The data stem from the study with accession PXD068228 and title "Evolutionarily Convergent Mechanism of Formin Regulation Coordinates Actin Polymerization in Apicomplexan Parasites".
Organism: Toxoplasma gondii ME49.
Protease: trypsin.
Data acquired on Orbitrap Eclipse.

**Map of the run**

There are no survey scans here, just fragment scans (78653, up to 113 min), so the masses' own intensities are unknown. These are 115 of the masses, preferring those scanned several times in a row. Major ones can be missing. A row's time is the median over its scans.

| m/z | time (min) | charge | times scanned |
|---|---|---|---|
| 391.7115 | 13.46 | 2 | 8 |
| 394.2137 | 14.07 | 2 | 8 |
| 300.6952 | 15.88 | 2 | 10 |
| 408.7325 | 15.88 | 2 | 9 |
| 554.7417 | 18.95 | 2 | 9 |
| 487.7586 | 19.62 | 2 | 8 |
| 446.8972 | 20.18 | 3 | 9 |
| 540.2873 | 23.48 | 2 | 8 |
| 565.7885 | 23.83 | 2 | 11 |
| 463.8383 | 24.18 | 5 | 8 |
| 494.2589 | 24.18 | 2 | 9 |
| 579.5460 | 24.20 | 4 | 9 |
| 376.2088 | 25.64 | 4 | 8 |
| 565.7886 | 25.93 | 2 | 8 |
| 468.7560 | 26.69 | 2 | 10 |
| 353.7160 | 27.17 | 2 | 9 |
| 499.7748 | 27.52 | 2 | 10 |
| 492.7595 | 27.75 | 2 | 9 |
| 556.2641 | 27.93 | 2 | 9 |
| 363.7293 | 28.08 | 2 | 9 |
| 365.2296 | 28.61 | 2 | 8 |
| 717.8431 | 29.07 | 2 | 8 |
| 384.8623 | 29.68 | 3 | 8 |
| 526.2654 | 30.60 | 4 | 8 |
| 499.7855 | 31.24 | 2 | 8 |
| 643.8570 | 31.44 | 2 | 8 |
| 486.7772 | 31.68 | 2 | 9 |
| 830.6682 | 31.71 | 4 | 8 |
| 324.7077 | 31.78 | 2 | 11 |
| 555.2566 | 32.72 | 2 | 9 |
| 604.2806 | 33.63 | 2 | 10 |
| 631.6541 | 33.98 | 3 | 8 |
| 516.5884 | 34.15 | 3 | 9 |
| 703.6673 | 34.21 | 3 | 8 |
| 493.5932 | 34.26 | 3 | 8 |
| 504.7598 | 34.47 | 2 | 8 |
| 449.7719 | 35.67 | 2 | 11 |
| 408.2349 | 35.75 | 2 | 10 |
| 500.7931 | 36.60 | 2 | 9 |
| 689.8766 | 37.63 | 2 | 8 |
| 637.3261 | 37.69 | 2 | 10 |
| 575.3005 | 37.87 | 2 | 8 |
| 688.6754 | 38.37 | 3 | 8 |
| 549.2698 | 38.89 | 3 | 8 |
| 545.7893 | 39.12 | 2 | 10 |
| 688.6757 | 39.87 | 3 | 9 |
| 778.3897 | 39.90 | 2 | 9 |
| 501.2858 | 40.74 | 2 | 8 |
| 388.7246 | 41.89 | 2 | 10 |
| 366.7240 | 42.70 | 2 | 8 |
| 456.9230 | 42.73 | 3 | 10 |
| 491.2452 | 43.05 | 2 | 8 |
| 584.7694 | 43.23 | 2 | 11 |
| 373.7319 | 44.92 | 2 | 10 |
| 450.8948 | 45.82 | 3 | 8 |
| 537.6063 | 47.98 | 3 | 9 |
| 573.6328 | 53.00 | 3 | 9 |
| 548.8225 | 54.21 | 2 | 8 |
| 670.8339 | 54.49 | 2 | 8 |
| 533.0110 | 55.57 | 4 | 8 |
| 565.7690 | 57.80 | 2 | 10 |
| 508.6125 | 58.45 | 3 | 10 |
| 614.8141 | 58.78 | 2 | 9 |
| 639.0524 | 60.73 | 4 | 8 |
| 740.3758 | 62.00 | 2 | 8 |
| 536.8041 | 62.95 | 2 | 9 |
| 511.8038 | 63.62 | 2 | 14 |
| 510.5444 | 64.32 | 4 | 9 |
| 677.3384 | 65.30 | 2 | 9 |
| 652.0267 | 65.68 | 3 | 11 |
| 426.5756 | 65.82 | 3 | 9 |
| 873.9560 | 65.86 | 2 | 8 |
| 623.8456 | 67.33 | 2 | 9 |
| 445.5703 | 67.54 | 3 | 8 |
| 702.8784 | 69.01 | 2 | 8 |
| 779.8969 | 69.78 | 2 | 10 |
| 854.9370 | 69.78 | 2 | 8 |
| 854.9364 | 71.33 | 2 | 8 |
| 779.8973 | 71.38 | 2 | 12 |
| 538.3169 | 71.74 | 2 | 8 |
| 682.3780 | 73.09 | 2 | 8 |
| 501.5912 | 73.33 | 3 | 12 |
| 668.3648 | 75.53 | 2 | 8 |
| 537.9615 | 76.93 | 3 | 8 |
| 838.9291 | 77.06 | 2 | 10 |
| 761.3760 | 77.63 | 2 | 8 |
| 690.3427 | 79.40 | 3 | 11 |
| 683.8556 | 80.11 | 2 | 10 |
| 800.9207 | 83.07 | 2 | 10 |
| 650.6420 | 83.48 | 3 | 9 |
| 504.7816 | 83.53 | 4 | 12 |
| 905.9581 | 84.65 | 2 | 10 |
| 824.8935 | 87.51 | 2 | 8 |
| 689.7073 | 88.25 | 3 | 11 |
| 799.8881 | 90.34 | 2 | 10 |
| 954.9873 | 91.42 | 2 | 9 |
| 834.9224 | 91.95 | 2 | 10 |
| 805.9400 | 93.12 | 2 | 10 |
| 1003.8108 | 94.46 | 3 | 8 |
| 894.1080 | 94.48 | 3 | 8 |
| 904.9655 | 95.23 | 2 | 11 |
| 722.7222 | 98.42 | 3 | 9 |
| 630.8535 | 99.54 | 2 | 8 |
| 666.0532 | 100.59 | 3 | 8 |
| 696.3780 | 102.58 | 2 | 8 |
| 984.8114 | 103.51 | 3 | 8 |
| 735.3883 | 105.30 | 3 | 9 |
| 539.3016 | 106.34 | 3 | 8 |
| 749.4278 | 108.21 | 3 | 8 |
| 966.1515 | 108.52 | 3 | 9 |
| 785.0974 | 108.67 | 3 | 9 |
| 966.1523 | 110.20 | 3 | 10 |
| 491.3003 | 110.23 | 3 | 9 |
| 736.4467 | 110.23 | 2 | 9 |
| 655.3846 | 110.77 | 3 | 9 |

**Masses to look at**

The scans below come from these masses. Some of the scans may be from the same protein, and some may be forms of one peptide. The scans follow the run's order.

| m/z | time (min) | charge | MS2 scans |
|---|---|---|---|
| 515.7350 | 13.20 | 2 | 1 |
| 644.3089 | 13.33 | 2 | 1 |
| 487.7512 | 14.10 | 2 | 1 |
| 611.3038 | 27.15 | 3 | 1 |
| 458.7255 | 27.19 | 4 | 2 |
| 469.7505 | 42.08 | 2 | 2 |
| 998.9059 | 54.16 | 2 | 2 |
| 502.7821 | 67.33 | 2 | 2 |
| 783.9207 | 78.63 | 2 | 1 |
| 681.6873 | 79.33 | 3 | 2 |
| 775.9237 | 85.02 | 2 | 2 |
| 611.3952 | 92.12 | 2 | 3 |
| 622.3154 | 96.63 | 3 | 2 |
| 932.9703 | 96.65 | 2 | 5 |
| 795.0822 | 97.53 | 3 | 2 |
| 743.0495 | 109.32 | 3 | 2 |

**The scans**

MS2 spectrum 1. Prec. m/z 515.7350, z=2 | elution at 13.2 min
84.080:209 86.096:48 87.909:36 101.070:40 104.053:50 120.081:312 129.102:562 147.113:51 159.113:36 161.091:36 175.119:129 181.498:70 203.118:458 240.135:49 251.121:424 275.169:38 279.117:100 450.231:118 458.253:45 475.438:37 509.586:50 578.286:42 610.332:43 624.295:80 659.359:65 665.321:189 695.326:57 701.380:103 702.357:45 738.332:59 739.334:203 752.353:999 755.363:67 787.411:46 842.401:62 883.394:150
Assignment: FMSSQSSTR, probability 0.99
Identified fragments:
84.080 209 ?
86.096 48 ?
87.909 36 ?
101.070 40 imm. Q
104.053 50 imm. M
120.081 312 imm. F
129.102 562 ?
147.113 51 ?
159.113 36 ?
161.091 36 ?
175.119 129 y1
181.498 70 ?
203.118 458 ?
240.135 49 ?
251.121 424 a2
275.169 38 ?
279.117 100 b2
450.231 118 y4
458.253 45 ?
475.438 37 ?
509.586 50 ?
578.286 42 y5
610.332 43 ?
624.295 80 ?
659.359 65 ?
665.321 189 y6
695.326 57 ?
701.380 103 ?
702.357 45 ?
738.332 59 ?
739.334 203 ?
752.353 999 y7
755.363 67 ?
787.411 46 ?
842.401 62 ?
883.394 150 y8

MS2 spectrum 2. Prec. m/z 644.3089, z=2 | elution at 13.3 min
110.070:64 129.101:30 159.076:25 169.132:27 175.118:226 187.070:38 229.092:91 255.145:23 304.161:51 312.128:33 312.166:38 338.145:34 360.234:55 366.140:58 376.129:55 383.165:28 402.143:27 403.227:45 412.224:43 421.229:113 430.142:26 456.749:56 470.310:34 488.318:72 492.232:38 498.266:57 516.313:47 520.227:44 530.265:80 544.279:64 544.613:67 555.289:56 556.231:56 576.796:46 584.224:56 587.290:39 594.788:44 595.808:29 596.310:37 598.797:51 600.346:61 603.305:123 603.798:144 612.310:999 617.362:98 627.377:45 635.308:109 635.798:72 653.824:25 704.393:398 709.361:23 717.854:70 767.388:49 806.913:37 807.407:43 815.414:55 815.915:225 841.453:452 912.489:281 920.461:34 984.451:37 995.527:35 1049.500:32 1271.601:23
Assignment: GGNM[Oxidation]AHSTLVER, probability 0.99
Identified fragments:
110.070 64 imm. H
129.101 30 ?
159.076 25 ?
169.132 27 ?
175.118 226 y1
187.070 38 ?
229.092 91 b3
255.145 23 ?
304.161 51 y2
312.128 33 b4-CH4SO
312.166 38 ?
338.145 34 ?
360.234 55 ?
366.140 58 ?
376.129 55 b4
383.165 28 b5-CH4SO
402.143 27 ?
403.227 45 y3
412.224 43 y7-H2O++
421.229 113 y7++
430.142 26 b5-NH3
456.749 56 y8++
470.310 34 ?
488.318 72 ?
492.232 38 ?
498.266 57 y9-CH4SO++
516.313 47 y4
520.227 44 b6-CH4SO
530.265 80 y9++
544.279 64 ?
544.613 67 ?
555.289 56 y10-CH4SO++
556.231 56 a6
576.796 46 ?
584.224 56 b6
587.290 39 y10++
594.788 44 ?
595.808 29 ?
596.310 37 ?
598.797 51 ?
600.346 61 ?
603.305 123 ?
603.798 144 ?
612.310 999 precursor-CH4SO++
617.362 98 y5
627.377 45 ?
635.308 109 precursor-H2O++
635.798 72 precursor-NH3++
653.824 25 ?
704.393 398 y6
709.361 23 ?
717.854 70 ?
767.388 49 ?
806.913 37 ?
807.407 43 ?
815.414 55 ?
815.915 225 ?
841.453 452 y7
912.489 281 y8
920.461 34 b10-CH4SO
984.451 37 b10
995.527 35 y9-CH4SO
1049.500 32 b11-CH4SO
1271.601 23 ?

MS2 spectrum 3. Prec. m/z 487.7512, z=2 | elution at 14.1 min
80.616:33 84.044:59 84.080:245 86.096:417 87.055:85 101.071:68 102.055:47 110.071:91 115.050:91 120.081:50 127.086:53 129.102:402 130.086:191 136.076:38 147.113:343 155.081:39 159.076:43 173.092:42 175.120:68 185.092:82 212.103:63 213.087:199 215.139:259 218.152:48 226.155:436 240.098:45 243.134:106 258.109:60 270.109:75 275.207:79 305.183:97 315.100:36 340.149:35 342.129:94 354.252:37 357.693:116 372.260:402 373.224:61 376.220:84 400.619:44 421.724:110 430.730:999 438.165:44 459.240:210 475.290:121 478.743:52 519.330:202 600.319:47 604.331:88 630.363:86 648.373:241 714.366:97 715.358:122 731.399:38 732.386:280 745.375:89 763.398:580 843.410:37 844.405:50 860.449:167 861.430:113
Assignment: GGPDEFPKK, probability 0.99
Identified fragments:
80.616 33 ?
84.044 59 imm. E-H2O
84.080 245 imm. K-NH3
86.096 417 ?
87.055 85 a2
101.071 68 ?
102.055 47 imm. E
110.071 91 ?
115.050 91 b2
120.081 50 imm. F
127.086 53 internal GP-CO
129.102 402 y1-H2O
130.086 191 y1-NH3
136.076 38 ?
147.113 343 y1
155.081 39 internal GP
159.076 43 ?
173.092 42 ?
175.120 68 ?
185.092 82 internal PD-CO
212.103 63 b3
213.087 199 internal PD
215.139 259 ?
218.152 48 ?
226.155 436 internal PK
240.098 45 ?
243.134 106 ?
258.109 60 ?
270.109 75 internal GPD
275.207 79 y2
305.183 97 ?
315.100 36 ?
340.149 35 ?
342.129 94 internal PDE
354.252 37 y3-H2O
357.693 116 ?
372.260 402 y3
373.224 61 internal FPK
376.220 84 ?
400.619 44 ?
421.724 110 y7-H2O++
430.730 999 y7++
438.165 44 b5-H2O
459.240 210 y8++
475.290 121 ?
478.743 52 precursor-H2O++
519.330 202 y4
600.319 47 ?
604.331 88 ?
630.363 86 y5-H2O
648.373 241 y5
714.366 97 ?
715.358 122 ?
731.399 38 ?
732.386 280 ?
745.375 89 ?
763.398 580 y6
843.410 37 ?
844.405 50 ?
860.449 167 y7
861.430 113 ?

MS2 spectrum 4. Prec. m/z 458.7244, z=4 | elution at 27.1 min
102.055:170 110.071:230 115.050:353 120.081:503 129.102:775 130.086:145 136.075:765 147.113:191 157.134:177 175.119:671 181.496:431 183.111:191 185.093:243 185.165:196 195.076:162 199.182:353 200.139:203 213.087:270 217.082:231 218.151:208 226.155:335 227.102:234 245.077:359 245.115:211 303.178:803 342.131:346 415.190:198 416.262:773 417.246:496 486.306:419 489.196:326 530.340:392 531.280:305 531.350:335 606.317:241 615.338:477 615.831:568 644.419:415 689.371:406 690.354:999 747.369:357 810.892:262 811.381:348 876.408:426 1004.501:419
Assignment: GGPDEFPKKESEDLQR, probability 0.99
Identified fragments:
102.055 170 imm. E
110.071 230 ?
115.050 353 b2
120.081 503 imm. F
129.102 775 ?
130.086 145 ?
136.075 765 ?
147.113 191 ?
157.134 177 ?
175.119 671 y1
181.496 431 ?
183.111 191 ?
185.093 243 ?
185.165 196 ?
195.076 162 ?
199.182 353 ?
200.139 203 ?
213.087 270 ?
217.082 231 ?
218.151 208 ?
226.155 335 ?
227.102 234 ?
245.077 359 ?
245.115 211 ?
303.178 803 y2
342.131 346 internal PDE
415.190 198 ?
416.262 773 y3
417.246 496 ?
486.306 419 ?
489.196 326 internal PDEF
530.340 392 ?
531.280 305 y4
531.350 335 ?
606.317 241 y10-H2O++
615.338 477 y10++
615.831 568 ?
644.419 415 ?
689.371 406 ?
690.354 999 ?
747.369 357 y6
810.892 262 y13++
811.381 348 ?
876.408 426 y7
1004.501 419 y8

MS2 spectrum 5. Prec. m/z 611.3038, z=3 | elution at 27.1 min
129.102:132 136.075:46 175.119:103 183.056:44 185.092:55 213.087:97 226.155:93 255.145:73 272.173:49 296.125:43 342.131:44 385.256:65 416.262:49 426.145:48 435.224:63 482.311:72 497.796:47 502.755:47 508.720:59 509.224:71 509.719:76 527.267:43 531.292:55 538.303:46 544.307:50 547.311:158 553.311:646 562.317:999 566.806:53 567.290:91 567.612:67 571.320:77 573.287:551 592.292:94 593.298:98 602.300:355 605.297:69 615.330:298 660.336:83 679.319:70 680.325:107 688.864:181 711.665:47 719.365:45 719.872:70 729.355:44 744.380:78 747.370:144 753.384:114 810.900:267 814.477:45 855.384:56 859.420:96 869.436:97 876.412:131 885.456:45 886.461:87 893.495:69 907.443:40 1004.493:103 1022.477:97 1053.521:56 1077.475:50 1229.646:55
Same neutral mass as scan 4, at another charge and at about the same time. Recurring here: that scan's y1, y3, y4, y6, y7, y8, y10++ and y13++.
Assignment: GGPDEFPKKESEDLQR, probability 0.90
Identified fragments:
129.102 132 ?
136.075 46 ?
175.119 103 y1
183.056 44 ?
185.092 55 ?
213.087 97 ?
226.155 93 ?
255.145 73 ?
272.173 49 ?
296.125 43 ?
342.131 44 internal PDE
385.256 65 ?
416.262 49 y3
426.145 48 ?
435.224 63 ?
482.311 72 ?
497.796 47 ?
502.755 47 y8++
508.720 59 ?
509.224 71 ?
509.719 76 ?
527.267 43 ?
531.292 55 y4
538.303 46 ?
544.307 50 ?
547.311 158 ?
553.311 646 ?
562.317 999 ?
566.806 53 y9++
567.290 91 ?
567.612 67 ?
571.320 77 ?
573.287 551 y14+++
592.292 94 y15+++
593.298 98 ?
602.300 355 ?
605.297 69 precursor-H2O+++
615.330 298 y10++
660.336 83 y5
679.319 70 ?
680.325 107 ?
688.864 181 y11++
711.665 47 ?
719.365 45 ?
719.872 70 ?
729.355 44 y6-H2O
744.380 78 y12-H2O++
747.370 144 y6
753.384 114 y12++
810.900 267 y13++
814.477 45 ?
855.384 56 ?
859.420 96 y14++
869.436 97 ?
876.412 131 y7
885.456 45 ?
886.461 87 ?
893.495 69 ?
907.443 40 ?
1004.493 103 y8
1022.477 97 ?
1053.521 56 ?
1077.475 50 ?
1229.646 55 y10

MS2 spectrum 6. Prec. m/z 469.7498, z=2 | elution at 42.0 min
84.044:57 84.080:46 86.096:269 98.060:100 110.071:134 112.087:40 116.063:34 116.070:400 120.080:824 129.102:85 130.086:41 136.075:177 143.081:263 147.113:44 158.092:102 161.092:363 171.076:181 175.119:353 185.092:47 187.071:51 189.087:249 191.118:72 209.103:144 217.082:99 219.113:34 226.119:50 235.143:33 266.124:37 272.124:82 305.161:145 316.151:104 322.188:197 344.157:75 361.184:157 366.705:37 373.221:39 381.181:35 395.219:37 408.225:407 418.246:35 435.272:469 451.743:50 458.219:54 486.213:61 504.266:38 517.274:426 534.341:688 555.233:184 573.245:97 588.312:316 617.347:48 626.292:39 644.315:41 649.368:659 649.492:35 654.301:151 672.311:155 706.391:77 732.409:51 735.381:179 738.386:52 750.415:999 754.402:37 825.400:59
Assignment: STTDVIFR, probability 0.99
Identified fragments:
84.044 57 ?
84.080 46 ?
86.096 269 imm. L/I
98.060 100 ?
110.071 134 ?
112.087 40 imm. R-NH3
116.063 34 ?
116.070 400 ?
120.080 824 imm. F
129.102 85 ?
130.086 41 ?
136.075 177 ?
143.081 263 ?
147.113 44 ?
158.092 102 y1-NH3
161.092 363 a2
171.076 181 b2-H2O
175.119 353 y1
185.092 47 ?
187.071 51 ?
189.087 249 b2
191.118 72 ?
209.103 144 ?
217.082 99 internal TD
219.113 34 ?
226.119 50 ?
235.143 33 ?
266.124 37 ?
272.124 82 b3-H2O
305.161 145 y2-NH3
316.151 104 internal TDV
322.188 197 y2
344.157 75 ?
361.184 157 ?
366.705 37 y6-H2O++
373.221 39 ?
381.181 35 ?
395.219 37 ?
408.225 407 ?
418.246 35 y3-NH3
435.272 469 y3
451.743 50 ?
458.219 54 ?
486.213 61 ?
504.266 38 ?
517.274 426 ?
534.341 688 y4
555.233 184 ?
573.245 97 ?
588.312 316 ?
617.347 48 ?
626.292 39 ?
644.315 41 ?
649.368 659 y5
649.492 35 ?
654.301 151 ?
672.311 155 ?
706.391 77 ?
732.409 51 y6-H2O
735.381 179 ?
738.386 52 ?
750.415 999 y6
754.402 37 ?
825.400 59 ?

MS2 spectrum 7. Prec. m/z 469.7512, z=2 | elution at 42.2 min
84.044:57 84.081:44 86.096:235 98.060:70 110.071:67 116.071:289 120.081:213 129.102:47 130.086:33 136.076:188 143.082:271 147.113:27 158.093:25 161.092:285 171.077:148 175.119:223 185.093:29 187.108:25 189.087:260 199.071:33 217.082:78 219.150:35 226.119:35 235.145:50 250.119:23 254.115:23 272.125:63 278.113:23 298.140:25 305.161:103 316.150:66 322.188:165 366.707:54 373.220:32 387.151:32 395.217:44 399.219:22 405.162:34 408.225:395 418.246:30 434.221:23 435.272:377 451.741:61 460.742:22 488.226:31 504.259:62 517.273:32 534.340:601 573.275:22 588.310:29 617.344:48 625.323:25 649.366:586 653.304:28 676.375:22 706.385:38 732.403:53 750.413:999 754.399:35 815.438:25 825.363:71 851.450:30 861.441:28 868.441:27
The same precursor as scan 6 and at about the same time. Shared peaks include scan 6's b2, y1, y2, y3, y4, y5 and y6.
Assignment: STTDVIFR, probability 0.99
Identified fragments:
84.044 57 ?
84.081 44 ?
86.096 235 imm. L/I
98.060 70 ?
110.071 67 ?
116.071 289 ?
120.081 213 imm. F
129.102 47 ?
130.086 33 ?
136.076 188 ?
143.082 271 ?
147.113 27 ?
158.093 25 y1-NH3
161.092 285 a2
171.077 148 b2-H2O
175.119 223 y1
185.093 29 ?
187.108 25 ?
189.087 260 b2
199.071 33 internal TD-H2O
217.082 78 internal TD
219.150 35 ?
226.119 35 ?
235.145 50 ?
250.119 23 ?
254.115 23 ?
272.125 63 b3-H2O
278.113 23 ?
298.140 25 internal TDV-H2O
305.161 103 y2-NH3
316.150 66 internal TDV
322.188 165 y2
366.707 54 y6-H2O++
373.220 32 ?
387.151 32 b4-H2O
395.217 44 ?
399.219 22 ?
405.162 34 b4
408.225 395 ?
418.246 30 y3-NH3
434.221 23 ?
435.272 377 y3
451.741 61 ?
460.742 22 precursor-H2O++
488.226 31 ?
504.259 62 ?
517.273 32 ?
534.340 601 y4
573.275 22 ?
588.310 29 ?
617.344 48 ?
625.323 25 ?
649.366 586 y5
653.304 28 ?
676.375 22 ?
706.385 38 ?
732.403 53 y6-H2O
750.413 999 y6
754.399 35 ?
815.438 25 ?
825.363 71 ?
851.450 30 ?
861.441 28 ?
868.441 27 ?

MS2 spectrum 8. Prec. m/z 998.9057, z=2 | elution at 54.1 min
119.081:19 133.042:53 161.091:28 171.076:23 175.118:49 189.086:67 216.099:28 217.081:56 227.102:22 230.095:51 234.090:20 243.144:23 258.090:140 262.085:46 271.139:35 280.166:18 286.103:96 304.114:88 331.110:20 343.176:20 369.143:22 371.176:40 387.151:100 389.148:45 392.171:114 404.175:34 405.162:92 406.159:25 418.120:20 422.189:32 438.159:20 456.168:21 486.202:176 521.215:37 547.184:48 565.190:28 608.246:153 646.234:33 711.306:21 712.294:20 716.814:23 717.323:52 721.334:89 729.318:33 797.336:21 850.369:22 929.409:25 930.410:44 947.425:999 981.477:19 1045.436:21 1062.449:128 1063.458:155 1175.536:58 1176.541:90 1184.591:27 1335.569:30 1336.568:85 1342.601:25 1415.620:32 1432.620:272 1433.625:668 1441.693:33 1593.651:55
Assignment: TSDTC[Carbamidomethyl]PC[Carbamidomethyl]LDPEISEGC[Carbamidomethyl]R, probability 0.99
Identified fragments:
119.081 19 ?
133.042 53 imm. C(cam)
161.091 28 a2
171.076 23 b2-H2O
175.118 49 y1
189.086 67 b2
216.099 28 ?
217.081 56 internal DT
227.102 22 internal PE
230.095 51 internal C[Carbamidomethyl]P-CO
234.090 20 internal TC[Carbamidomethyl]-CO
243.144 23 ?
258.090 140 internal C[Carbamidomethyl]P
262.085 46 internal TC[Carbamidomethyl]
271.139 35 ?
280.166 18 ?
286.103 96 b3-H2O
304.114 88 b3
331.110 20 ?
343.176 20 ?
369.143 22 ?
371.176 40 internal PC[Carbamidomethyl]L
387.151 100 b4-H2O
389.148 45 internal C[Carbamidomethyl]LD
392.171 114 y3
404.175 34 ?
405.162 92 b4
406.159 25 ?
418.120 20 internal C[Carbamidomethyl]PC[Carbamidomethyl]
422.189 32 ?
438.159 20 ?
456.168 21 ?
486.202 176 internal PC[Carbamidomethyl]LD
521.215 37 y4
547.184 48 b5-H2O
565.190 28 b5
608.246 153 y5
646.234 33 ?
711.306 21 ?
712.294 20 internal PC[Carbamidomethyl]LDPE
716.814 23 y12++
717.323 52 ?
721.334 89 y6
729.318 33 ?
797.336 21 ?
850.369 22 y7
929.409 25 y8-H2O
930.410 44 ?
947.425 999 y8
981.477 19 ?
1045.436 21 y9-NH3
1062.449 128 y9
1063.458 155 y9 iso1
1175.536 58 y10
1176.541 90 ?
1184.591 27 ?
1335.569 30 y11
1336.568 85 ?
1342.601 25 ?
1415.620 32 ?
1432.620 272 y12
1433.625 668 ?
1441.693 33 ?
1593.651 55 ?

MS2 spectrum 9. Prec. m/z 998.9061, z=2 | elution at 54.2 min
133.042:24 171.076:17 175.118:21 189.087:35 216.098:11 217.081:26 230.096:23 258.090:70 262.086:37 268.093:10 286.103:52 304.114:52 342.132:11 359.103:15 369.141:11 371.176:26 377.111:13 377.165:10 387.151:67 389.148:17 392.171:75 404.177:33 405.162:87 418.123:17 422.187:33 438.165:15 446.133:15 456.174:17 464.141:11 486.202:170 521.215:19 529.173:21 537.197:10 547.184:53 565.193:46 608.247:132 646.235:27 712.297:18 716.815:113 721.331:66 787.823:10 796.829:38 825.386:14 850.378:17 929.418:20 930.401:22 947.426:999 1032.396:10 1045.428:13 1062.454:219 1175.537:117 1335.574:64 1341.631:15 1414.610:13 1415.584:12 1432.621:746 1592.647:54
Same precursor as scan 8 and at about the same time. Recurring here: scan 8's y6, y7, y8, y9, y10, y11, y12 and y12++.
Assignment: TSDTC[Carbamidomethyl]PC[Carbamidomethyl]LDPEISEGC[Carbamidomethyl]R, probability 0.99
Identified fragments:
133.042 24 imm. C(cam)
171.076 17 b2-H2O
175.118 21 y1
189.087 35 b2
216.098 11 ?
217.081 26 internal DT
230.096 23 internal C[Carbamidomethyl]P-CO
258.090 70 internal C[Carbamidomethyl]P
262.086 37 internal TC[Carbamidomethyl]
268.093 10 ?
286.103 52 b3-H2O
304.114 52 b3
342.132 11 internal DPE
359.103 15 internal DTC[Carbamidomethyl]-H2O
369.141 11 ?
371.176 26 internal PC[Carbamidomethyl]L
377.111 13 internal DTC[Carbamidomethyl]
377.165 10 a4
387.151 67 b4-H2O
389.148 17 internal C[Carbamidomethyl]LD
392.171 75 y3
404.177 33 ?
405.162 87 b4
418.123 17 internal C[Carbamidomethyl]PC[Carbamidomethyl]
422.187 33 ?
438.165 15 ?
446.133 15 ?
456.174 17 ?
464.141 11 ?
486.202 170 internal PC[Carbamidomethyl]LD
521.215 19 y4
529.173 21 ?
537.197 10 a5
547.184 53 b5-H2O
565.193 46 b5
608.247 132 y5
646.235 27 ?
712.297 18 internal PC[Carbamidomethyl]LDPE
716.815 113 y12++
721.331 66 y6
787.823 10 y13-H2O++
796.829 38 y13++
825.386 14 ?
850.378 17 y7
929.418 20 y8-H2O
930.401 22 y8-NH3
947.426 999 y8
1032.396 10 ?
1045.428 13 y9-NH3
1062.454 219 y9
1175.537 117 y10
1335.574 64 y11
1341.631 15 ?
1414.610 13 y12-H2O
1415.584 12 y12-NH3
1432.621 746 y12
1592.647 54 y13

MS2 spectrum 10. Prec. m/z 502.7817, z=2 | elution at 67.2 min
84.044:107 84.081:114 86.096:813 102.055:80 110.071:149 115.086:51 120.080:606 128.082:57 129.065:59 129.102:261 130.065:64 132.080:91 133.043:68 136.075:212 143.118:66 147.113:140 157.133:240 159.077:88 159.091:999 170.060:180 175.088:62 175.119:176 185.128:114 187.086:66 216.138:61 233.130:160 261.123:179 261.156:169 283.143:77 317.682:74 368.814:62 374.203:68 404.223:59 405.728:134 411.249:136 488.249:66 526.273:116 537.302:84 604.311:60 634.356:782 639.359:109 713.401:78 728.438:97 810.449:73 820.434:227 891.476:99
Assignment: LAWPYINK, probability 0.99
Identified fragments:
84.044 107 ?
84.081 114 imm. K-NH3
86.096 813 imm. L/I
102.055 80 ?
110.071 149 ?
115.086 51 ?
120.080 606 ?
128.082 57 ?
129.065 59 ?
129.102 261 y1-H2O
130.065 64 ?
132.080 91 ?
133.043 68 ?
136.075 212 imm. Y
143.118 66 ?
147.113 140 y1
157.133 240 a2
159.077 88 ?
159.091 999 imm. W
170.060 180 ?
175.088 62 ?
175.119 176 ?
185.128 114 b2
187.086 66 ?
216.138 61 ?
233.130 160 internal PY-CO
261.123 179 internal PY
261.156 169 y2
283.143 77 ?
317.682 74 y5++
368.814 62 ?
374.203 68 ?
404.223 59 ?
405.728 134 ?
411.249 136 ?
488.249 66 internal PYIN
526.273 116 ?
537.302 84 y4
604.311 60 ?
634.356 782 y5
639.359 109 ?
713.401 78 ?
728.438 97 ?
810.449 73 ?
820.434 227 y6
891.476 99 y7

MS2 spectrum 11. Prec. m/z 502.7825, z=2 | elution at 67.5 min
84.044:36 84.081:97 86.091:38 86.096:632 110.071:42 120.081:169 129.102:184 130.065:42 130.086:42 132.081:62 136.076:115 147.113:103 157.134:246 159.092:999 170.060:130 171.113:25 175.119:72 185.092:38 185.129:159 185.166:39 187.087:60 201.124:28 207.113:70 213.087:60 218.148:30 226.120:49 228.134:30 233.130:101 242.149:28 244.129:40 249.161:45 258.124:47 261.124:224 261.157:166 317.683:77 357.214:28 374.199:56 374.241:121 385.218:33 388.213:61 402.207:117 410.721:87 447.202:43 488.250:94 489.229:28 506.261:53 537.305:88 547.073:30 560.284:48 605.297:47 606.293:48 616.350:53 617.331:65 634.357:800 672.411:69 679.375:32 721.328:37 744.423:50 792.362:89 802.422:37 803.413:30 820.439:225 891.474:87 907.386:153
Same precursor as scan 10 and at about the same time. The peaks in common include scan 10's b2, y1, y2, y4, y5, y5++, y6 and y7.
Assignment: LAWPYINK, probability 0.99
Identified fragments:
84.044 36 ?
84.081 97 imm. K-NH3
86.091 38 ?
86.096 632 imm. L/I
110.071 42 ?
120.081 169 ?
129.102 184 y1-H2O
130.065 42 ?
130.086 42 y1-NH3
132.081 62 ?
136.076 115 imm. Y
147.113 103 y1
157.134 246 a2
159.092 999 imm. W
170.060 130 ?
171.113 25 ?
175.119 72 ?
185.092 38 ?
185.129 159 b2
185.166 39 ?
187.087 60 ?
201.124 28 ?
207.113 70 ?
213.087 60 ?
218.148 30 ?
226.120 49 ?
228.134 30 internal IN
233.130 101 internal PY-CO
242.149 28 ?
244.129 40 y2-NH3
249.161 45 ?
258.124 47 internal AW
261.124 224 internal PY
261.157 166 y2
317.683 77 y5++
357.214 28 y3-NH3
374.199 56 ?
374.241 121 y3
385.218 33 ?
388.213 61 ?
402.207 117 y6-NH3++
410.721 87 y6++
447.202 43 internal WPY
488.250 94 internal PYIN
489.229 28 ?
506.261 53 ?
537.305 88 y4
547.073 30 ?
560.284 48 internal WPYI
605.297 47 ?
606.293 48 ?
616.350 53 ?
617.331 65 y5-NH3
634.357 800 y5
672.411 69 ?
679.375 32 ?
721.328 37 ?
744.423 50 ?
792.362 89 ?
802.422 37 ?
803.413 30 y6-NH3
820.439 225 y6
891.474 87 y7
907.386 153 ?

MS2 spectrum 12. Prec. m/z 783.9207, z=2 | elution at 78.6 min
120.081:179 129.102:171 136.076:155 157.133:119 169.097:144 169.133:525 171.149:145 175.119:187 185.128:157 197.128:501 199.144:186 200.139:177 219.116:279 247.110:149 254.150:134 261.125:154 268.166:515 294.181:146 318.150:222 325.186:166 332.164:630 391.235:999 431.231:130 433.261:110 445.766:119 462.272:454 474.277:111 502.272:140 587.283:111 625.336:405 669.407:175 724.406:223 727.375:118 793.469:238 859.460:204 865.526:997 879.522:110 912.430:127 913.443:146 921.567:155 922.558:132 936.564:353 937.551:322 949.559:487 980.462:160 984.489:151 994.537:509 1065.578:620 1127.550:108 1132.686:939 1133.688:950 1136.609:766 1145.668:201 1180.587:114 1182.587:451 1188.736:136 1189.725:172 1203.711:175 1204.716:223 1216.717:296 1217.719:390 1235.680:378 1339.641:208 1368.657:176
Assignment: ALM[Oxidation]VAAGNVVYAPFK, probability 0.99
Identified fragments:
120.081 179 imm. F
129.102 171 y1-H2O
136.076 155 imm. Y
157.133 119 a2
169.097 144 ?
169.133 525 ?
171.149 145 ?
175.119 187 ?
185.128 157 b2
197.128 501 ?
199.144 186 ?
200.139 177 ?
219.116 279 ?
247.110 149 ?
254.150 134 ?
261.125 154 ?
268.166 515 b3-CH4SO
294.181 146 y2
318.150 222 internal M[Oxidation]VA
325.186 166 ?
332.164 630 b3
391.235 999 y3
431.231 130 b4
433.261 110 ?
445.766 119 ?
462.272 454 y4
474.277 111 a5
502.272 140 b5
587.283 111 ?
625.336 405 y5
669.407 175 ?
724.406 223 y6
727.375 118 ?
793.469 238 ?
859.460 204 ?
865.526 997 ?
879.522 110 ?
912.430 127 ?
913.443 146 ?
921.567 155 ?
922.558 132 ?
936.564 353 ?
937.551 322 ?
949.559 487 ?
980.462 160 ?
984.489 151 ?
994.537 509 y9
1065.578 620 y10
1127.550 108 ?
1132.686 939 ?
1133.688 950 ?
1136.609 766 y11
1145.668 201 ?
1180.587 114 ?
1182.587 451 ?
1188.736 136 ?
1189.725 172 ?
1203.711 175 ?
1204.716 223 ?
1216.717 296 ?
1217.719 390 ?
1235.680 378 y12
1339.641 208 ?
1368.657 176 ?

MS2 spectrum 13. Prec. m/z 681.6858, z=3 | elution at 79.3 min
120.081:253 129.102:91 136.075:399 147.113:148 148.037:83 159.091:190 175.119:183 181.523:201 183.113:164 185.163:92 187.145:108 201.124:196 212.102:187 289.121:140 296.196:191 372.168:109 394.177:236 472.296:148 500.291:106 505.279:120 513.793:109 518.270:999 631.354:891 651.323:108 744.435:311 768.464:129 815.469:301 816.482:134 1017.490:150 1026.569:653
Assignment: VTLWGQGQM[Oxidation]PNALLGASQR, probability 0.99
Identified fragments:
120.081 253 ?
129.102 91 ?
136.075 399 ?
147.113 148 ?
148.037 83 ?
159.091 190 imm. W
175.119 183 y1
181.523 201 ?
183.113 164 b2-H2O
185.163 92 ?
187.145 108 ?
201.124 196 b2
212.102 187 internal PN
289.121 140 ?
296.196 191 b3-H2O
372.168 109 internal WGQ
394.177 236 ?
472.296 148 a4
500.291 106 b4
505.279 120 y10-NH3++
513.793 109 y10++
518.270 999 y5
631.354 891 y6
651.323 108 y12++
744.435 311 y7
768.464 129 ?
815.469 301 y8
816.482 134 ?
1017.490 150 b9
1026.569 653 y10

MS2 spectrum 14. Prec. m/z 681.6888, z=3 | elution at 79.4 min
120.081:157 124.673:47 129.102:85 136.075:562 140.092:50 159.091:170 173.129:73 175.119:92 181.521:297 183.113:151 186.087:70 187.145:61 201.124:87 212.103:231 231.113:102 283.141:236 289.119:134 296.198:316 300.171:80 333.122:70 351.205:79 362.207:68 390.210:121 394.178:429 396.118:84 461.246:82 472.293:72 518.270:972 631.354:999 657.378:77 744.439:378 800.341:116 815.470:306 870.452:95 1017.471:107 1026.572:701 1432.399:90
The same precursor as scan 13 and at about the same time. Recurring here: scan 13's b2, y1, y5, y6, y7, y8 and y10.
Assignment: VTLWGQGQM[Oxidation]PNALLGASQR, probability 0.99
Identified fragments:
120.081 157 ?
124.673 47 ?
129.102 85 ?
136.075 562 ?
140.092 50 ?
159.091 170 imm. W
173.129 73 a2
175.119 92 y1
181.521 297 ?
183.113 151 b2-H2O
186.087 70 internal GQ
187.145 61 ?
201.124 87 b2
212.103 231 internal PN
231.113 102 ?
283.141 236 internal PNA
289.119 134 ?
296.198 316 b3-H2O
300.171 80 internal LW
333.122 70 internal GQM[Oxidation]
351.205 79 ?
362.207 68 ?
390.210 121 y3
394.178 429 ?
396.118 84 ?
461.246 82 y4
472.293 72 ?
518.270 972 y5
631.354 999 y6
657.378 77 ?
744.439 378 y7
800.341 116 ?
815.470 306 y8
870.452 95 b8
1017.471 107 ?
1026.572 701 y10
1432.399 90 ?

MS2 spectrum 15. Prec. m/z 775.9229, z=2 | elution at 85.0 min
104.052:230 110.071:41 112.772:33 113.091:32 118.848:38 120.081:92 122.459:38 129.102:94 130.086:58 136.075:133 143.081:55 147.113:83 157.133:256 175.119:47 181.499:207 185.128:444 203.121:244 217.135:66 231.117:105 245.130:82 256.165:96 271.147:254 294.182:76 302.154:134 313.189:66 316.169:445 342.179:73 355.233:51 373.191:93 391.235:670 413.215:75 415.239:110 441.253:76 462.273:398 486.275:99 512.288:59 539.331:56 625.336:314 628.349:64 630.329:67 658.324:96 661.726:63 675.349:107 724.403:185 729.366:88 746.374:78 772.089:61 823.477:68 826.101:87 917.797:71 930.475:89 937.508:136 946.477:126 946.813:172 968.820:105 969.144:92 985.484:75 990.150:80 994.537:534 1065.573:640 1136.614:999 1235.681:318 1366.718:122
Against scan 12, the neutral mass is about 16.00 Da lighter. The peaks in common include that scan's y3, y4, y5, y6, y9, y10, y11 and y12. Shifted by that mass: that scan's b3 to 316.169, b4 to 415.239, b5 to 486.275.
Assignment: ALMVAAGNVVYAPFK, probability 0.99
Identified fragments:
104.052 230 imm. M
110.071 41 ?
112.772 33 ?
113.091 32 ?
118.848 38 ?
120.081 92 imm. F
122.459 38 ?
129.102 94 y1-H2O
130.086 58 y1-NH3
136.075 133 imm. Y
143.081 55 internal AA
147.113 83 y1
157.133 256 a2
175.119 47 ?
181.499 207 ?
185.128 444 b2
203.121 244 internal MV-CO
217.135 66 internal LM-CO
231.117 105 internal MV
245.130 82 internal LM
256.165 96 ?
271.147 254 ?
294.182 76 y2
302.154 134 internal MVA
313.189 66 internal NVV
316.169 445 b3
342.179 73 internal AGNV
355.233 51 ?
373.191 93 internal MVAA
391.235 670 y3
413.215 75 ?
415.239 110 b4
441.253 76 ?
462.273 398 y4
486.275 99 b5
512.288 59 ?
539.331 56 ?
625.336 314 y5
628.349 64 ?
630.329 67 ?
658.324 96 ?
661.726 63 ?
675.349 107 y13-NH3++
724.403 185 y6
729.366 88 ?
746.374 78 ?
772.089 61 ?
823.477 68 y7
826.101 87 ?
917.797 71 ?
930.475 89 ?
937.508 136 y8
946.477 126 ?
946.813 172 ?
968.820 105 ?
969.144 92 ?
985.484 75 ?
990.150 80 ?
994.537 534 y9
1065.573 640 y10
1136.614 999 y11
1235.681 318 y12
1366.718 122 y13

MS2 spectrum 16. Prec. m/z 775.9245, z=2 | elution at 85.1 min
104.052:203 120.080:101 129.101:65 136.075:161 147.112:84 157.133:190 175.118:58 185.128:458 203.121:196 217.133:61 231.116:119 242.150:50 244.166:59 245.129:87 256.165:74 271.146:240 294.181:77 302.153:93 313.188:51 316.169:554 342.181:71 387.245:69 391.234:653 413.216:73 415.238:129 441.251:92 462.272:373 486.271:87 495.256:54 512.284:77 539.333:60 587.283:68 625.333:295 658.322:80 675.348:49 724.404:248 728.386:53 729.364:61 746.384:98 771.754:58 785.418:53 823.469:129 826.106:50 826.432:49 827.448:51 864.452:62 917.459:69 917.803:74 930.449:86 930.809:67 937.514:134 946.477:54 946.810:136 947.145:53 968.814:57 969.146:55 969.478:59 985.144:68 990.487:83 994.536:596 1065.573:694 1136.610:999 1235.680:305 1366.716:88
Same precursor as scan 15 and at about the same time. The peaks in common include scan 15's y6, y7, y8, y9, y10, y11, y12 and y13.
Assignment: ALMVAAGNVVYAPFK, probability 0.99
Identified fragments:
104.052 203 imm. M
120.080 101 imm. F
129.101 65 y1-H2O
136.075 161 imm. Y
147.112 84 y1
157.133 190 a2
175.118 58 ?
185.128 458 b2
203.121 196 internal MV-CO
217.133 61 internal PF-CO
231.116 119 internal MV
242.150 50 internal VAA
244.166 59 ?
245.129 87 internal PF
256.165 74 ?
271.146 240 ?
294.181 77 y2
302.153 93 internal MVA
313.188 51 internal NVV
316.169 554 b3
342.181 71 ?
387.245 69 a4
391.234 653 y3
413.216 73 ?
415.238 129 b4
441.251 92 ?
462.272 373 y4
486.271 87 b5
495.256 54 ?
512.284 77 ?
539.333 60 ?
587.283 68 ?
625.333 295 y5
658.322 80 ?
675.348 49 y13-NH3++
724.404 248 y6
728.386 53 ?
729.364 61 ?
746.384 98 ?
771.754 58 ?
785.418 53 ?
823.469 129 y7
826.106 50 ?
826.432 49 ?
827.448 51 b9
864.452 62 ?
917.459 69 ?
917.803 74 ?
930.449 86 ?
930.809 67 ?
937.514 134 y8
946.477 54 ?
946.810 136 ?
947.145 53 ?
968.814 57 ?
969.146 55 ?
969.478 59 ?
985.144 68 ?
990.487 83 ?
994.536 596 y9
1065.573 694 y10
1136.610 999 y11
1235.680 305 y12
1366.716 88 y13

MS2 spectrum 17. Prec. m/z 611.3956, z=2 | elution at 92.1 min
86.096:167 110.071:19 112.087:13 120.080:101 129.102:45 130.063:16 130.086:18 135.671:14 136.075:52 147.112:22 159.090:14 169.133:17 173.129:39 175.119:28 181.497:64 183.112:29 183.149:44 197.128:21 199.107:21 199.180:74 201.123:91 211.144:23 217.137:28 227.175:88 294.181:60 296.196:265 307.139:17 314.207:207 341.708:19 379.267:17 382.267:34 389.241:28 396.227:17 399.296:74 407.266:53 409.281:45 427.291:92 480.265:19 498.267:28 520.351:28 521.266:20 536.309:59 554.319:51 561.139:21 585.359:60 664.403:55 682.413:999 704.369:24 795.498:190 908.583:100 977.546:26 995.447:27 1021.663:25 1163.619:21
Assignment: LSLLIPPVIEK, probability 0.99
Identified fragments:
86.096 167 imm. L/I
110.071 19 ?
112.087 13 ?
120.080 101 ?
129.102 45 y1-H2O
130.063 16 ?
130.086 18 y1-NH3
135.671 14 ?
136.075 52 ?
147.112 22 y1
159.090 14 ?
169.133 17 internal PV-CO
173.129 39 a2
175.119 28 ?
181.497 64 ?
183.112 29 b2-H2O
183.149 44 internal IP-CO
197.128 21 internal PV
199.107 21 ?
199.180 74 internal LL-CO
201.123 91 b2
211.144 23 internal IP
217.137 28 ?
227.175 88 internal LL
294.181 60 internal PPV
296.196 265 b3-H2O
307.139 17 ?
314.207 207 b3
341.708 19 y6++
379.267 17 ?
382.267 34 ?
389.241 28 y3
396.227 17 ?
399.296 74 a4
407.266 53 internal IPPV
409.281 45 b4-H2O
427.291 92 b4
480.265 19 ?
498.267 28 ?
520.351 28 ?
521.266 20 ?
536.309 59 internal PPVIE
554.319 51 ?
561.139 21 ?
585.359 60 y5
664.403 55 y6-H2O
682.413 999 y6
704.369 24 ?
795.498 190 y7
908.583 100 y8
977.546 26 ?
995.447 27 ?
1021.663 25 y9
1163.619 21 ?

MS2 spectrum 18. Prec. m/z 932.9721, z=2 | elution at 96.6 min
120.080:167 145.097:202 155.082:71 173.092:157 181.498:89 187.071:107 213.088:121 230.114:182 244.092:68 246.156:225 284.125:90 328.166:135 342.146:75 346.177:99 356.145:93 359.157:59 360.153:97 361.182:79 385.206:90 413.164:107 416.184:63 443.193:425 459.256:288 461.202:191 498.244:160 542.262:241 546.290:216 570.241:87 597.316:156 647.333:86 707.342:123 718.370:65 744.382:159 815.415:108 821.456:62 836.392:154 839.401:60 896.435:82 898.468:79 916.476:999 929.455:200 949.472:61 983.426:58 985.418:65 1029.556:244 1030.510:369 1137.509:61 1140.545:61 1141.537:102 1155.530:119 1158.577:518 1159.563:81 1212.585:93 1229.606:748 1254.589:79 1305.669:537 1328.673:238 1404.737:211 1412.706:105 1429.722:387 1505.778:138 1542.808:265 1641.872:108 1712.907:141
Assignment: DPFTVFELPTATSPASGK, probability 0.99
Identified fragments:
120.080 167 imm. F
145.097 202 ?
155.082 71 ?
173.092 157 ?
181.498 89 ?
187.071 107 ?
213.088 121 b2
230.114 182 ?
244.092 68 ?
246.156 225 ?
284.125 90 ?
328.166 135 internal PFT-H2O
342.146 75 b3-H2O
346.177 99 internal PFT
356.145 93 ?
359.157 59 ?
360.153 97 b3
361.182 79 ?
385.206 90 ?
413.164 107 ?
416.184 63 ?
443.193 425 b4-H2O
459.256 288 y5
461.202 191 b4
498.244 160 ?
542.262 241 b5-H2O
546.290 216 y6
570.241 87 ?
597.316 156 ?
647.333 86 y7
707.342 123 b6
718.370 65 y8
744.382 159 y15-H2O++
815.415 108 ?
821.456 62 ?
836.392 154 b7
839.401 60 ?
896.435 82 ?
898.468 79 y10-H2O
916.476 999 y10
929.455 200 ?
949.472 61 b8
983.426 58 ?
985.418 65 ?
1029.556 244 y11
1030.510 369 ?
1137.509 61 ?
1140.545 61 ?
1141.537 102 ?
1155.530 119 ?
1158.577 518 ?
1159.563 81 ?
1212.585 93 ?
1229.606 748 ?
1254.589 79 ?
1305.669 537 y13
1328.673 238 ?
1404.737 211 y14
1412.706 105 ?
1429.722 387 ?
1505.778 138 y15
1542.808 265 ?
1641.872 108 ?
1712.907 141 ?
Further peaks fit a co-eluting peptide: TAGEGPEEVDVAVLTVAQTNAFVHDAR, charge 3, m/z 932.80; its peaks: 173.092 = b2 | 230.114 = b3 | 246.156 = y2 | 359.157 = b4 | 361.182 = y3 | 498.244 = y4 | 815.415 = y7 | 929.455 = y8 | 1030.510 = y9 | 1229.606 = y11 | 1254.589 = b13 | 1328.673 = y12 | 1429.722 = y13 | 1542.808 = y14 | 1641.872 = y15 | 1712.907 = y16

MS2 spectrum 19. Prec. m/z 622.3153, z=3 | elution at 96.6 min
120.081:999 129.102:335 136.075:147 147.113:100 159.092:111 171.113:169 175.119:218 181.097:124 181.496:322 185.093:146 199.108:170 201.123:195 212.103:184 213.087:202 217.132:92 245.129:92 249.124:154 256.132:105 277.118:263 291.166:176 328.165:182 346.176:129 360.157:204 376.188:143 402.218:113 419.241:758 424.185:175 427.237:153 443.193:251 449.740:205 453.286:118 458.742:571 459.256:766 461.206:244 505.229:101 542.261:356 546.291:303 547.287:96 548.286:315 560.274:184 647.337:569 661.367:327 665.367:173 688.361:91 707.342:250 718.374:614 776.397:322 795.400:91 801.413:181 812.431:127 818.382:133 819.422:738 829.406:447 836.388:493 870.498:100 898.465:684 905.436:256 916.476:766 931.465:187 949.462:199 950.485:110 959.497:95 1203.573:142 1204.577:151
Same neutral mass as scan 18, at another charge and at about the same time. Shared peaks include that scan's b6, b7, b8, y5, y6, y7, y8 and y10.
Assignment: DPFTVFELPTATSPASGK, probability 0.99
Identified fragments:
120.081 999 imm. F
129.102 335 y1-H2O
136.075 147 ?
147.113 100 y1
159.092 111 ?
171.113 169 internal PT-CO
175.119 218 ?
181.097 124 internal PT-H2O
181.496 322 ?
185.093 146 a2
199.108 170 internal PT
201.123 195 internal TV
212.103 184 ?
213.087 202 b2
217.132 92 internal PF-CO
245.129 92 internal PF
249.124 154 internal FT
256.132 105 internal SPA
277.118 263 internal FE
291.166 176 y3
328.165 182 internal PFT-H2O
346.176 129 internal PFT
360.157 204 b3
376.188 143 internal VFE
402.218 113 ?
419.241 758 ?
424.185 175 ?
427.237 153 ?
443.193 251 b4-H2O
449.740 205 y10-H2O++
453.286 118 ?
458.742 571 y10++
459.256 766 y5
461.206 244 b4
505.229 101 ?
542.261 356 b5-H2O
546.291 303 y6
547.287 96 ?
548.286 315 ?
560.274 184 b5
647.337 569 y7
661.367 327 ?
665.367 173 ?
688.361 91 ?
707.342 250 b6
718.374 614 y8
776.397 322 ?
795.400 91 ?
801.413 181 y9-H2O
812.431 127 ?
818.382 133 b7-H2O
819.422 738 y9
829.406 447 ?
836.388 493 b7
870.498 100 ?
898.465 684 y10-H2O
905.436 256 ?
916.476 766 y10
931.465 187 b8-H2O
949.462 199 b8
950.485 110 ?
959.497 95 ?
1203.573 142 ?
1204.577 151 ?

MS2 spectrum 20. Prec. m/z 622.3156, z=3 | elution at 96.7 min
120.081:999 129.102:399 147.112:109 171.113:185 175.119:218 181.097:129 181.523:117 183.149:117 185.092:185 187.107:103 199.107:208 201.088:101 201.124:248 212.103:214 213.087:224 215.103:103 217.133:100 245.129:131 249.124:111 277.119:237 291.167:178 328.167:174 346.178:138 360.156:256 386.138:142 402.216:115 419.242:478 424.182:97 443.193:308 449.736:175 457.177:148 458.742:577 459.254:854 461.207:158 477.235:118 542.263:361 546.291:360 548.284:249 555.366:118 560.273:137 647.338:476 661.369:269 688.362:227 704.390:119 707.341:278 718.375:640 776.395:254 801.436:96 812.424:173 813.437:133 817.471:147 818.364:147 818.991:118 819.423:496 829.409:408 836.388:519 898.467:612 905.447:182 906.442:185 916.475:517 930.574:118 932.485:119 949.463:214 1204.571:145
Same precursor as scan 19 and at about the same time. The peaks in common include that scan's y3, y5, y6, y7, y8, y9, y10 and y10++.
Assignment: DPFTVFELPTATSPASGK, probability 0.99
Identified fragments:
120.081 999 imm. F
129.102 399 y1-H2O
147.112 109 y1
171.113 185 internal PT-CO
175.119 218 ?
181.097 129 internal PT-H2O
181.523 117 ?
183.149 117 ?
185.092 185 a2
187.107 103 y2-NH3
199.107 208 internal PT
201.088 101 ?
201.124 248 internal TV
212.103 214 ?
213.087 224 b2
215.103 103 ?
217.133 100 internal PF-CO
245.129 131 internal PF
249.124 111 internal FT
277.119 237 internal FE
291.167 178 y3
328.167 174 internal PFT-H2O
346.178 138 internal PFT
360.156 256 b3
386.138 142 ?
402.216 115 ?
419.242 478 ?
424.182 97 ?
443.193 308 b4-H2O
449.736 175 y10-H2O++
457.177 148 ?
458.742 577 y10++
459.254 854 y5
461.207 158 b4
477.235 118 internal TVFE
542.263 361 b5-H2O
546.291 360 y6
548.284 249 ?
555.366 118 ?
560.273 137 b5
647.338 476 y7
661.369 269 ?
688.362 227 ?
704.390 119 ?
707.341 278 b6
718.375 640 y8
776.395 254 ?
801.436 96 ?
812.424 173 ?
813.437 133 ?
817.471 147 ?
818.364 147 ?
818.991 118 ?
819.423 496 y9
829.409 408 ?
836.388 519 b7
898.467 612 y10-H2O
905.447 182 ?
906.442 185 ?
916.475 517 y10
930.574 118 ?
932.485 119 ?
949.463 214 b8
1204.571 145 ?

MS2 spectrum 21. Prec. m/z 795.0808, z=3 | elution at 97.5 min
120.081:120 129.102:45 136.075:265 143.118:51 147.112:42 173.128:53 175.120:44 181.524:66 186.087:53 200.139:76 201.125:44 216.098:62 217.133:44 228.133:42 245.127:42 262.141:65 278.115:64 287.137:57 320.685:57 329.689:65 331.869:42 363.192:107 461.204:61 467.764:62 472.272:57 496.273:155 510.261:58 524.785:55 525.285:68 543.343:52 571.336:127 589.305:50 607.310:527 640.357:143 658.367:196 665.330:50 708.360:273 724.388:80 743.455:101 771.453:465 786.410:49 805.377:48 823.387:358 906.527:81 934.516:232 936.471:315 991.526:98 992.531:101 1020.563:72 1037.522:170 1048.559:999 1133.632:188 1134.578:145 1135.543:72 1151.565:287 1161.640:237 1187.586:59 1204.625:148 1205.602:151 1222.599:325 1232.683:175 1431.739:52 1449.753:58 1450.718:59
Assignment: RFPAVSLYGGIANTLDTPFTDK, probability 0.99
Identified fragments:
120.081 120 imm. F
129.102 45 y1-H2O
136.075 265 imm. Y
143.118 51 ?
147.112 42 y1
173.128 53 internal SL-CO
175.120 44 ?
181.524 66 ?
186.087 53 internal AN
200.139 76 ?
201.125 44 internal SL
216.098 62 internal NT
217.133 44 ?
228.133 42 internal GGI
245.127 42 ?
262.141 65 y2
278.115 64 internal YGG
287.137 57 internal ANT
320.685 57 b6-H2O++
329.689 65 b6++
331.869 42 ?
363.192 107 y3
461.204 61 internal DTPF
467.764 62 b8++
472.272 57 b4
496.273 155 b9++
510.261 58 y4
524.785 55 b10++
525.285 68 b10++ iso1
543.343 52 a5
571.336 127 b5
589.305 50 y5-H2O
607.310 527 y5
640.357 143 b6-H2O
658.367 196 b6
665.330 50 ?
708.360 273 y6
724.388 80 b14++
743.455 101 a7
771.453 465 b7
786.410 49 ?
805.377 48 y7-H2O
823.387 358 y7
906.527 81 a8
934.516 232 b8
936.471 315 y8
991.526 98 b9
992.531 101 b9 iso1
1020.563 72 a10
1037.522 170 y9
1048.559 999 b10
1133.632 188 ?
1134.578 145 ?
1135.543 72 ?
1151.565 287 y10
1161.640 237 b11
1187.586 59 ?
1204.625 148 ?
1205.602 151 ?
1222.599 325 y11
1232.683 175 b12
1431.739 52 ?
1449.753 58 ?
1450.718 59 ?

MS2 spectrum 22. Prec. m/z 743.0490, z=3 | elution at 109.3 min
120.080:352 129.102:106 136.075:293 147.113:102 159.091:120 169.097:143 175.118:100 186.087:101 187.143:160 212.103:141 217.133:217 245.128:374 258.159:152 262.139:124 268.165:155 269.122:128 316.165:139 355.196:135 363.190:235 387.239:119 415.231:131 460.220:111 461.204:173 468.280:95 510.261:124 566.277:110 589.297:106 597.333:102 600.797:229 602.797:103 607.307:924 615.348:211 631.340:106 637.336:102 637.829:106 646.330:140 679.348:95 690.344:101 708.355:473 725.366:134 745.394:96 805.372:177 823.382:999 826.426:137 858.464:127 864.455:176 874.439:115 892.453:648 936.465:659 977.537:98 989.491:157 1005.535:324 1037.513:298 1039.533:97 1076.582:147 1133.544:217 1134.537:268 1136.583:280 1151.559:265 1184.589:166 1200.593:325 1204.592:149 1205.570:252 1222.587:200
Against scan 21, the neutral mass is about 156.10 Da lighter. The peaks in common include that scan's y4, y5, y6, y7, y8, y9, y10 and y11. Shifted by that mass: that scan's b5 to 415.231 (b4 here), b7 to 615.348 (b6 here), b10 to 892.453 (b9 here), b11 to 1005.535 (b10 here), b12 to 1076.582 (b11 here).
Assignment: FPAVSLYGGIANTLDTPFTDK, probability 0.99
Identified fragments:
120.080 352 imm. F
129.102 106 y1-H2O
136.075 293 imm. Y
147.113 102 y1
159.091 120 ?
169.097 143 internal PA
175.118 100 ?
186.087 101 internal AN
187.143 160 ?
212.103 141 ?
217.133 217 a2
245.128 374 b2
258.159 152 ?
262.139 124 y2
268.165 155 internal PAV
269.122 128 ?
316.165 139 b3
355.196 135 internal PAVS
363.190 235 y3
387.239 119 a4
415.231 131 b4
460.220 111 y8-NH3++
461.204 173 internal DTPF
468.280 95 internal PAVSL
510.261 124 y4
566.277 110 ?
589.297 106 y5-H2O
597.333 102 b6-H2O
600.797 229 ?
602.797 103 y11-H2O++
607.307 924 y5
615.348 211 b6
631.340 106 internal PAVSLY
637.336 102 ?
637.829 106 ?
646.330 140 ?
679.348 95 ?
690.344 101 y6-H2O
708.355 473 y6
725.366 134 y14++
745.394 96 ?
805.372 177 y7-H2O
823.382 999 y7
826.426 137 ?
858.464 127 ?
864.455 176 a9
874.439 115 b9-H2O
892.453 648 b9
936.465 659 y8
977.537 98 a10
989.491 157 ?
1005.535 324 b10
1037.513 298 y9
1039.533 97 ?
1076.582 147 b11
1133.544 217 y10-H2O
1134.537 268 y10-NH3
1136.583 280 ?
1151.559 265 y10
1184.589 166 ?
1200.593 325 ?
1204.592 149 y11-H2O
1205.570 252 y11-NH3
1222.587 200 y11

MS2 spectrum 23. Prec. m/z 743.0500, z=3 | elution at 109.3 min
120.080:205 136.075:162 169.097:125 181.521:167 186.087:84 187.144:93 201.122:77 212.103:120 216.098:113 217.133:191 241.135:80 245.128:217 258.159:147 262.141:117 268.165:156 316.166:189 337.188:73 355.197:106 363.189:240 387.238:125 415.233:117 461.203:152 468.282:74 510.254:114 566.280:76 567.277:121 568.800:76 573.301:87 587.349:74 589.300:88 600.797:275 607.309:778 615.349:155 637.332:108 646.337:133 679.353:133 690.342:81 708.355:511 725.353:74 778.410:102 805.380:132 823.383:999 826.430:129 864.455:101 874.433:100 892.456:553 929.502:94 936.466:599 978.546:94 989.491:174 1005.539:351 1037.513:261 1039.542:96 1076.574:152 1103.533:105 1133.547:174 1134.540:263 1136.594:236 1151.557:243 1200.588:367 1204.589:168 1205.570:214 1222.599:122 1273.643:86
Same precursor as scan 22 and at about the same time. Recurring here: that scan's y4, y5, y6, y7, y8, y9, y10 and y11.
Assignment: FPAVSLYGGIANTLDTPFTDK, probability 0.99
Identified fragments:
120.080 205 imm. F
136.075 162 imm. Y
169.097 125 internal PA
181.521 167 ?
186.087 84 internal AN
187.144 93 ?
201.122 77 internal SL
212.103 120 ?
216.098 113 internal NT
217.133 191 a2
241.135 80 ?
245.128 217 b2
258.159 147 ?
262.141 117 y2
268.165 156 internal PAV
316.166 189 b3
337.188 73 ?
355.197 106 internal PAVS
363.189 240 y3
387.238 125 a4
415.233 117 b4
461.203 152 internal DTPF
468.282 74 internal PAVSL
510.254 114 y4
566.280 76 ?
567.277 121 y10-H2O++
568.800 76 ?
573.301 87 ?
587.349 74 ?
589.300 88 y5-H2O
600.797 275 ?
607.309 778 y5
615.349 155 b6
637.332 108 ?
646.337 133 ?
679.353 133 ?
690.342 81 y6-H2O
708.355 511 y6
725.353 74 ?
778.410 102 b7
805.380 132 ?
823.383 999 y7
826.430 129 ?
864.455 101 a9
874.433 100 ?
892.456 553 b9
929.502 94 ?
936.466 599 y8
978.546 94 ?
989.491 174 ?
1005.539 351 b10
1037.513 261 y9
1039.542 96 ?
1076.574 152 b11
1103.533 105 ?
1133.547 174 y10-H2O
1134.540 263 y10-NH3
1136.594 236 ?
1151.557 243 y10
1200.588 367 ?
1204.589 168 y11-H2O
1205.570 214 y11-NH3
1222.599 122 y11
1273.643 86 ?

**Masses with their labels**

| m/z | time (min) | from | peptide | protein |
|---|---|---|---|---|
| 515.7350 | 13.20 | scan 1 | FMSSQSSTR | Transmembrane protein (S8GTD8) |
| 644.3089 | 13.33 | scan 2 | GGNM[Oxidation]AHSTLVER | Transmembrane protein (S8GTD8) |
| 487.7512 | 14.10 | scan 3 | GGPDEFPKK | Transmembrane protein (S8GTD8) |
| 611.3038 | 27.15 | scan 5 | GGPDEFPKKESEDLQR | Transmembrane protein (S8GTD8) |
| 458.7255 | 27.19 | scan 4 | GGPDEFPKKESEDLQR | Transmembrane protein (S8GTD8) |
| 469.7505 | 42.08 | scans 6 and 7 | STTDVIFR | Transmembrane protein (S8GTD8) |
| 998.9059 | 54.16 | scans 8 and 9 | TSDTC[Carbamidomethyl]PC[Carbamidomethyl]LDPEISEGC[Carbamidomethyl]R | Transmembrane protein (S8GTD8) |
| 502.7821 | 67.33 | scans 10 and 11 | LAWPYINK | Transmembrane protein (S8GTD8) |
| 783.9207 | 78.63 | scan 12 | ALM[Oxidation]VAAGNVVYAPFK | Transmembrane protein (S8GTD8) |
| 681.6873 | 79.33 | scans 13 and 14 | VTLWGQGQM[Oxidation]PNALLGASQR | Transmembrane protein (S8GTD8) |
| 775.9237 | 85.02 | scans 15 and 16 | ALMVAAGNVVYAPFK | Transmembrane protein (S8GTD8) |
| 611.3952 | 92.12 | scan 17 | LSLLIPPVIEK | Transmembrane protein (S8GTD8) |
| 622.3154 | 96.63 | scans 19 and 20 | DPFTVFELPTATSPASGK | Transmembrane protein (S8GTD8) |
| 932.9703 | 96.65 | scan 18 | DPFTVFELPTATSPASGK | Transmembrane protein (S8GTD8) |
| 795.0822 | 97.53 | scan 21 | RFPAVSLYGGIANTLDTPFTDK | Transmembrane protein (S8GTD8) |
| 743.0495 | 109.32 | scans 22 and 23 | FPAVSLYGGIANTLDTPFTDK | Transmembrane protein (S8GTD8) |

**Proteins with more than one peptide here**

- Scans 1, 2, 3, 4, 5, 6, 7, 8, 9, 10, 11, 12, 13, 14, 15, 16, 17, 18, 19, 20, 21, 22 and 23: 13 peptides of Transmembrane protein (TGME49_253370, S8GTD8). These scans cover residues 1252-1267, 1292-1309, 1331-1349, 1357-1364, 1382-1398, 1404-1431, 1464-1475, 1519-1533 and 1536-1557 of its 1981 residues.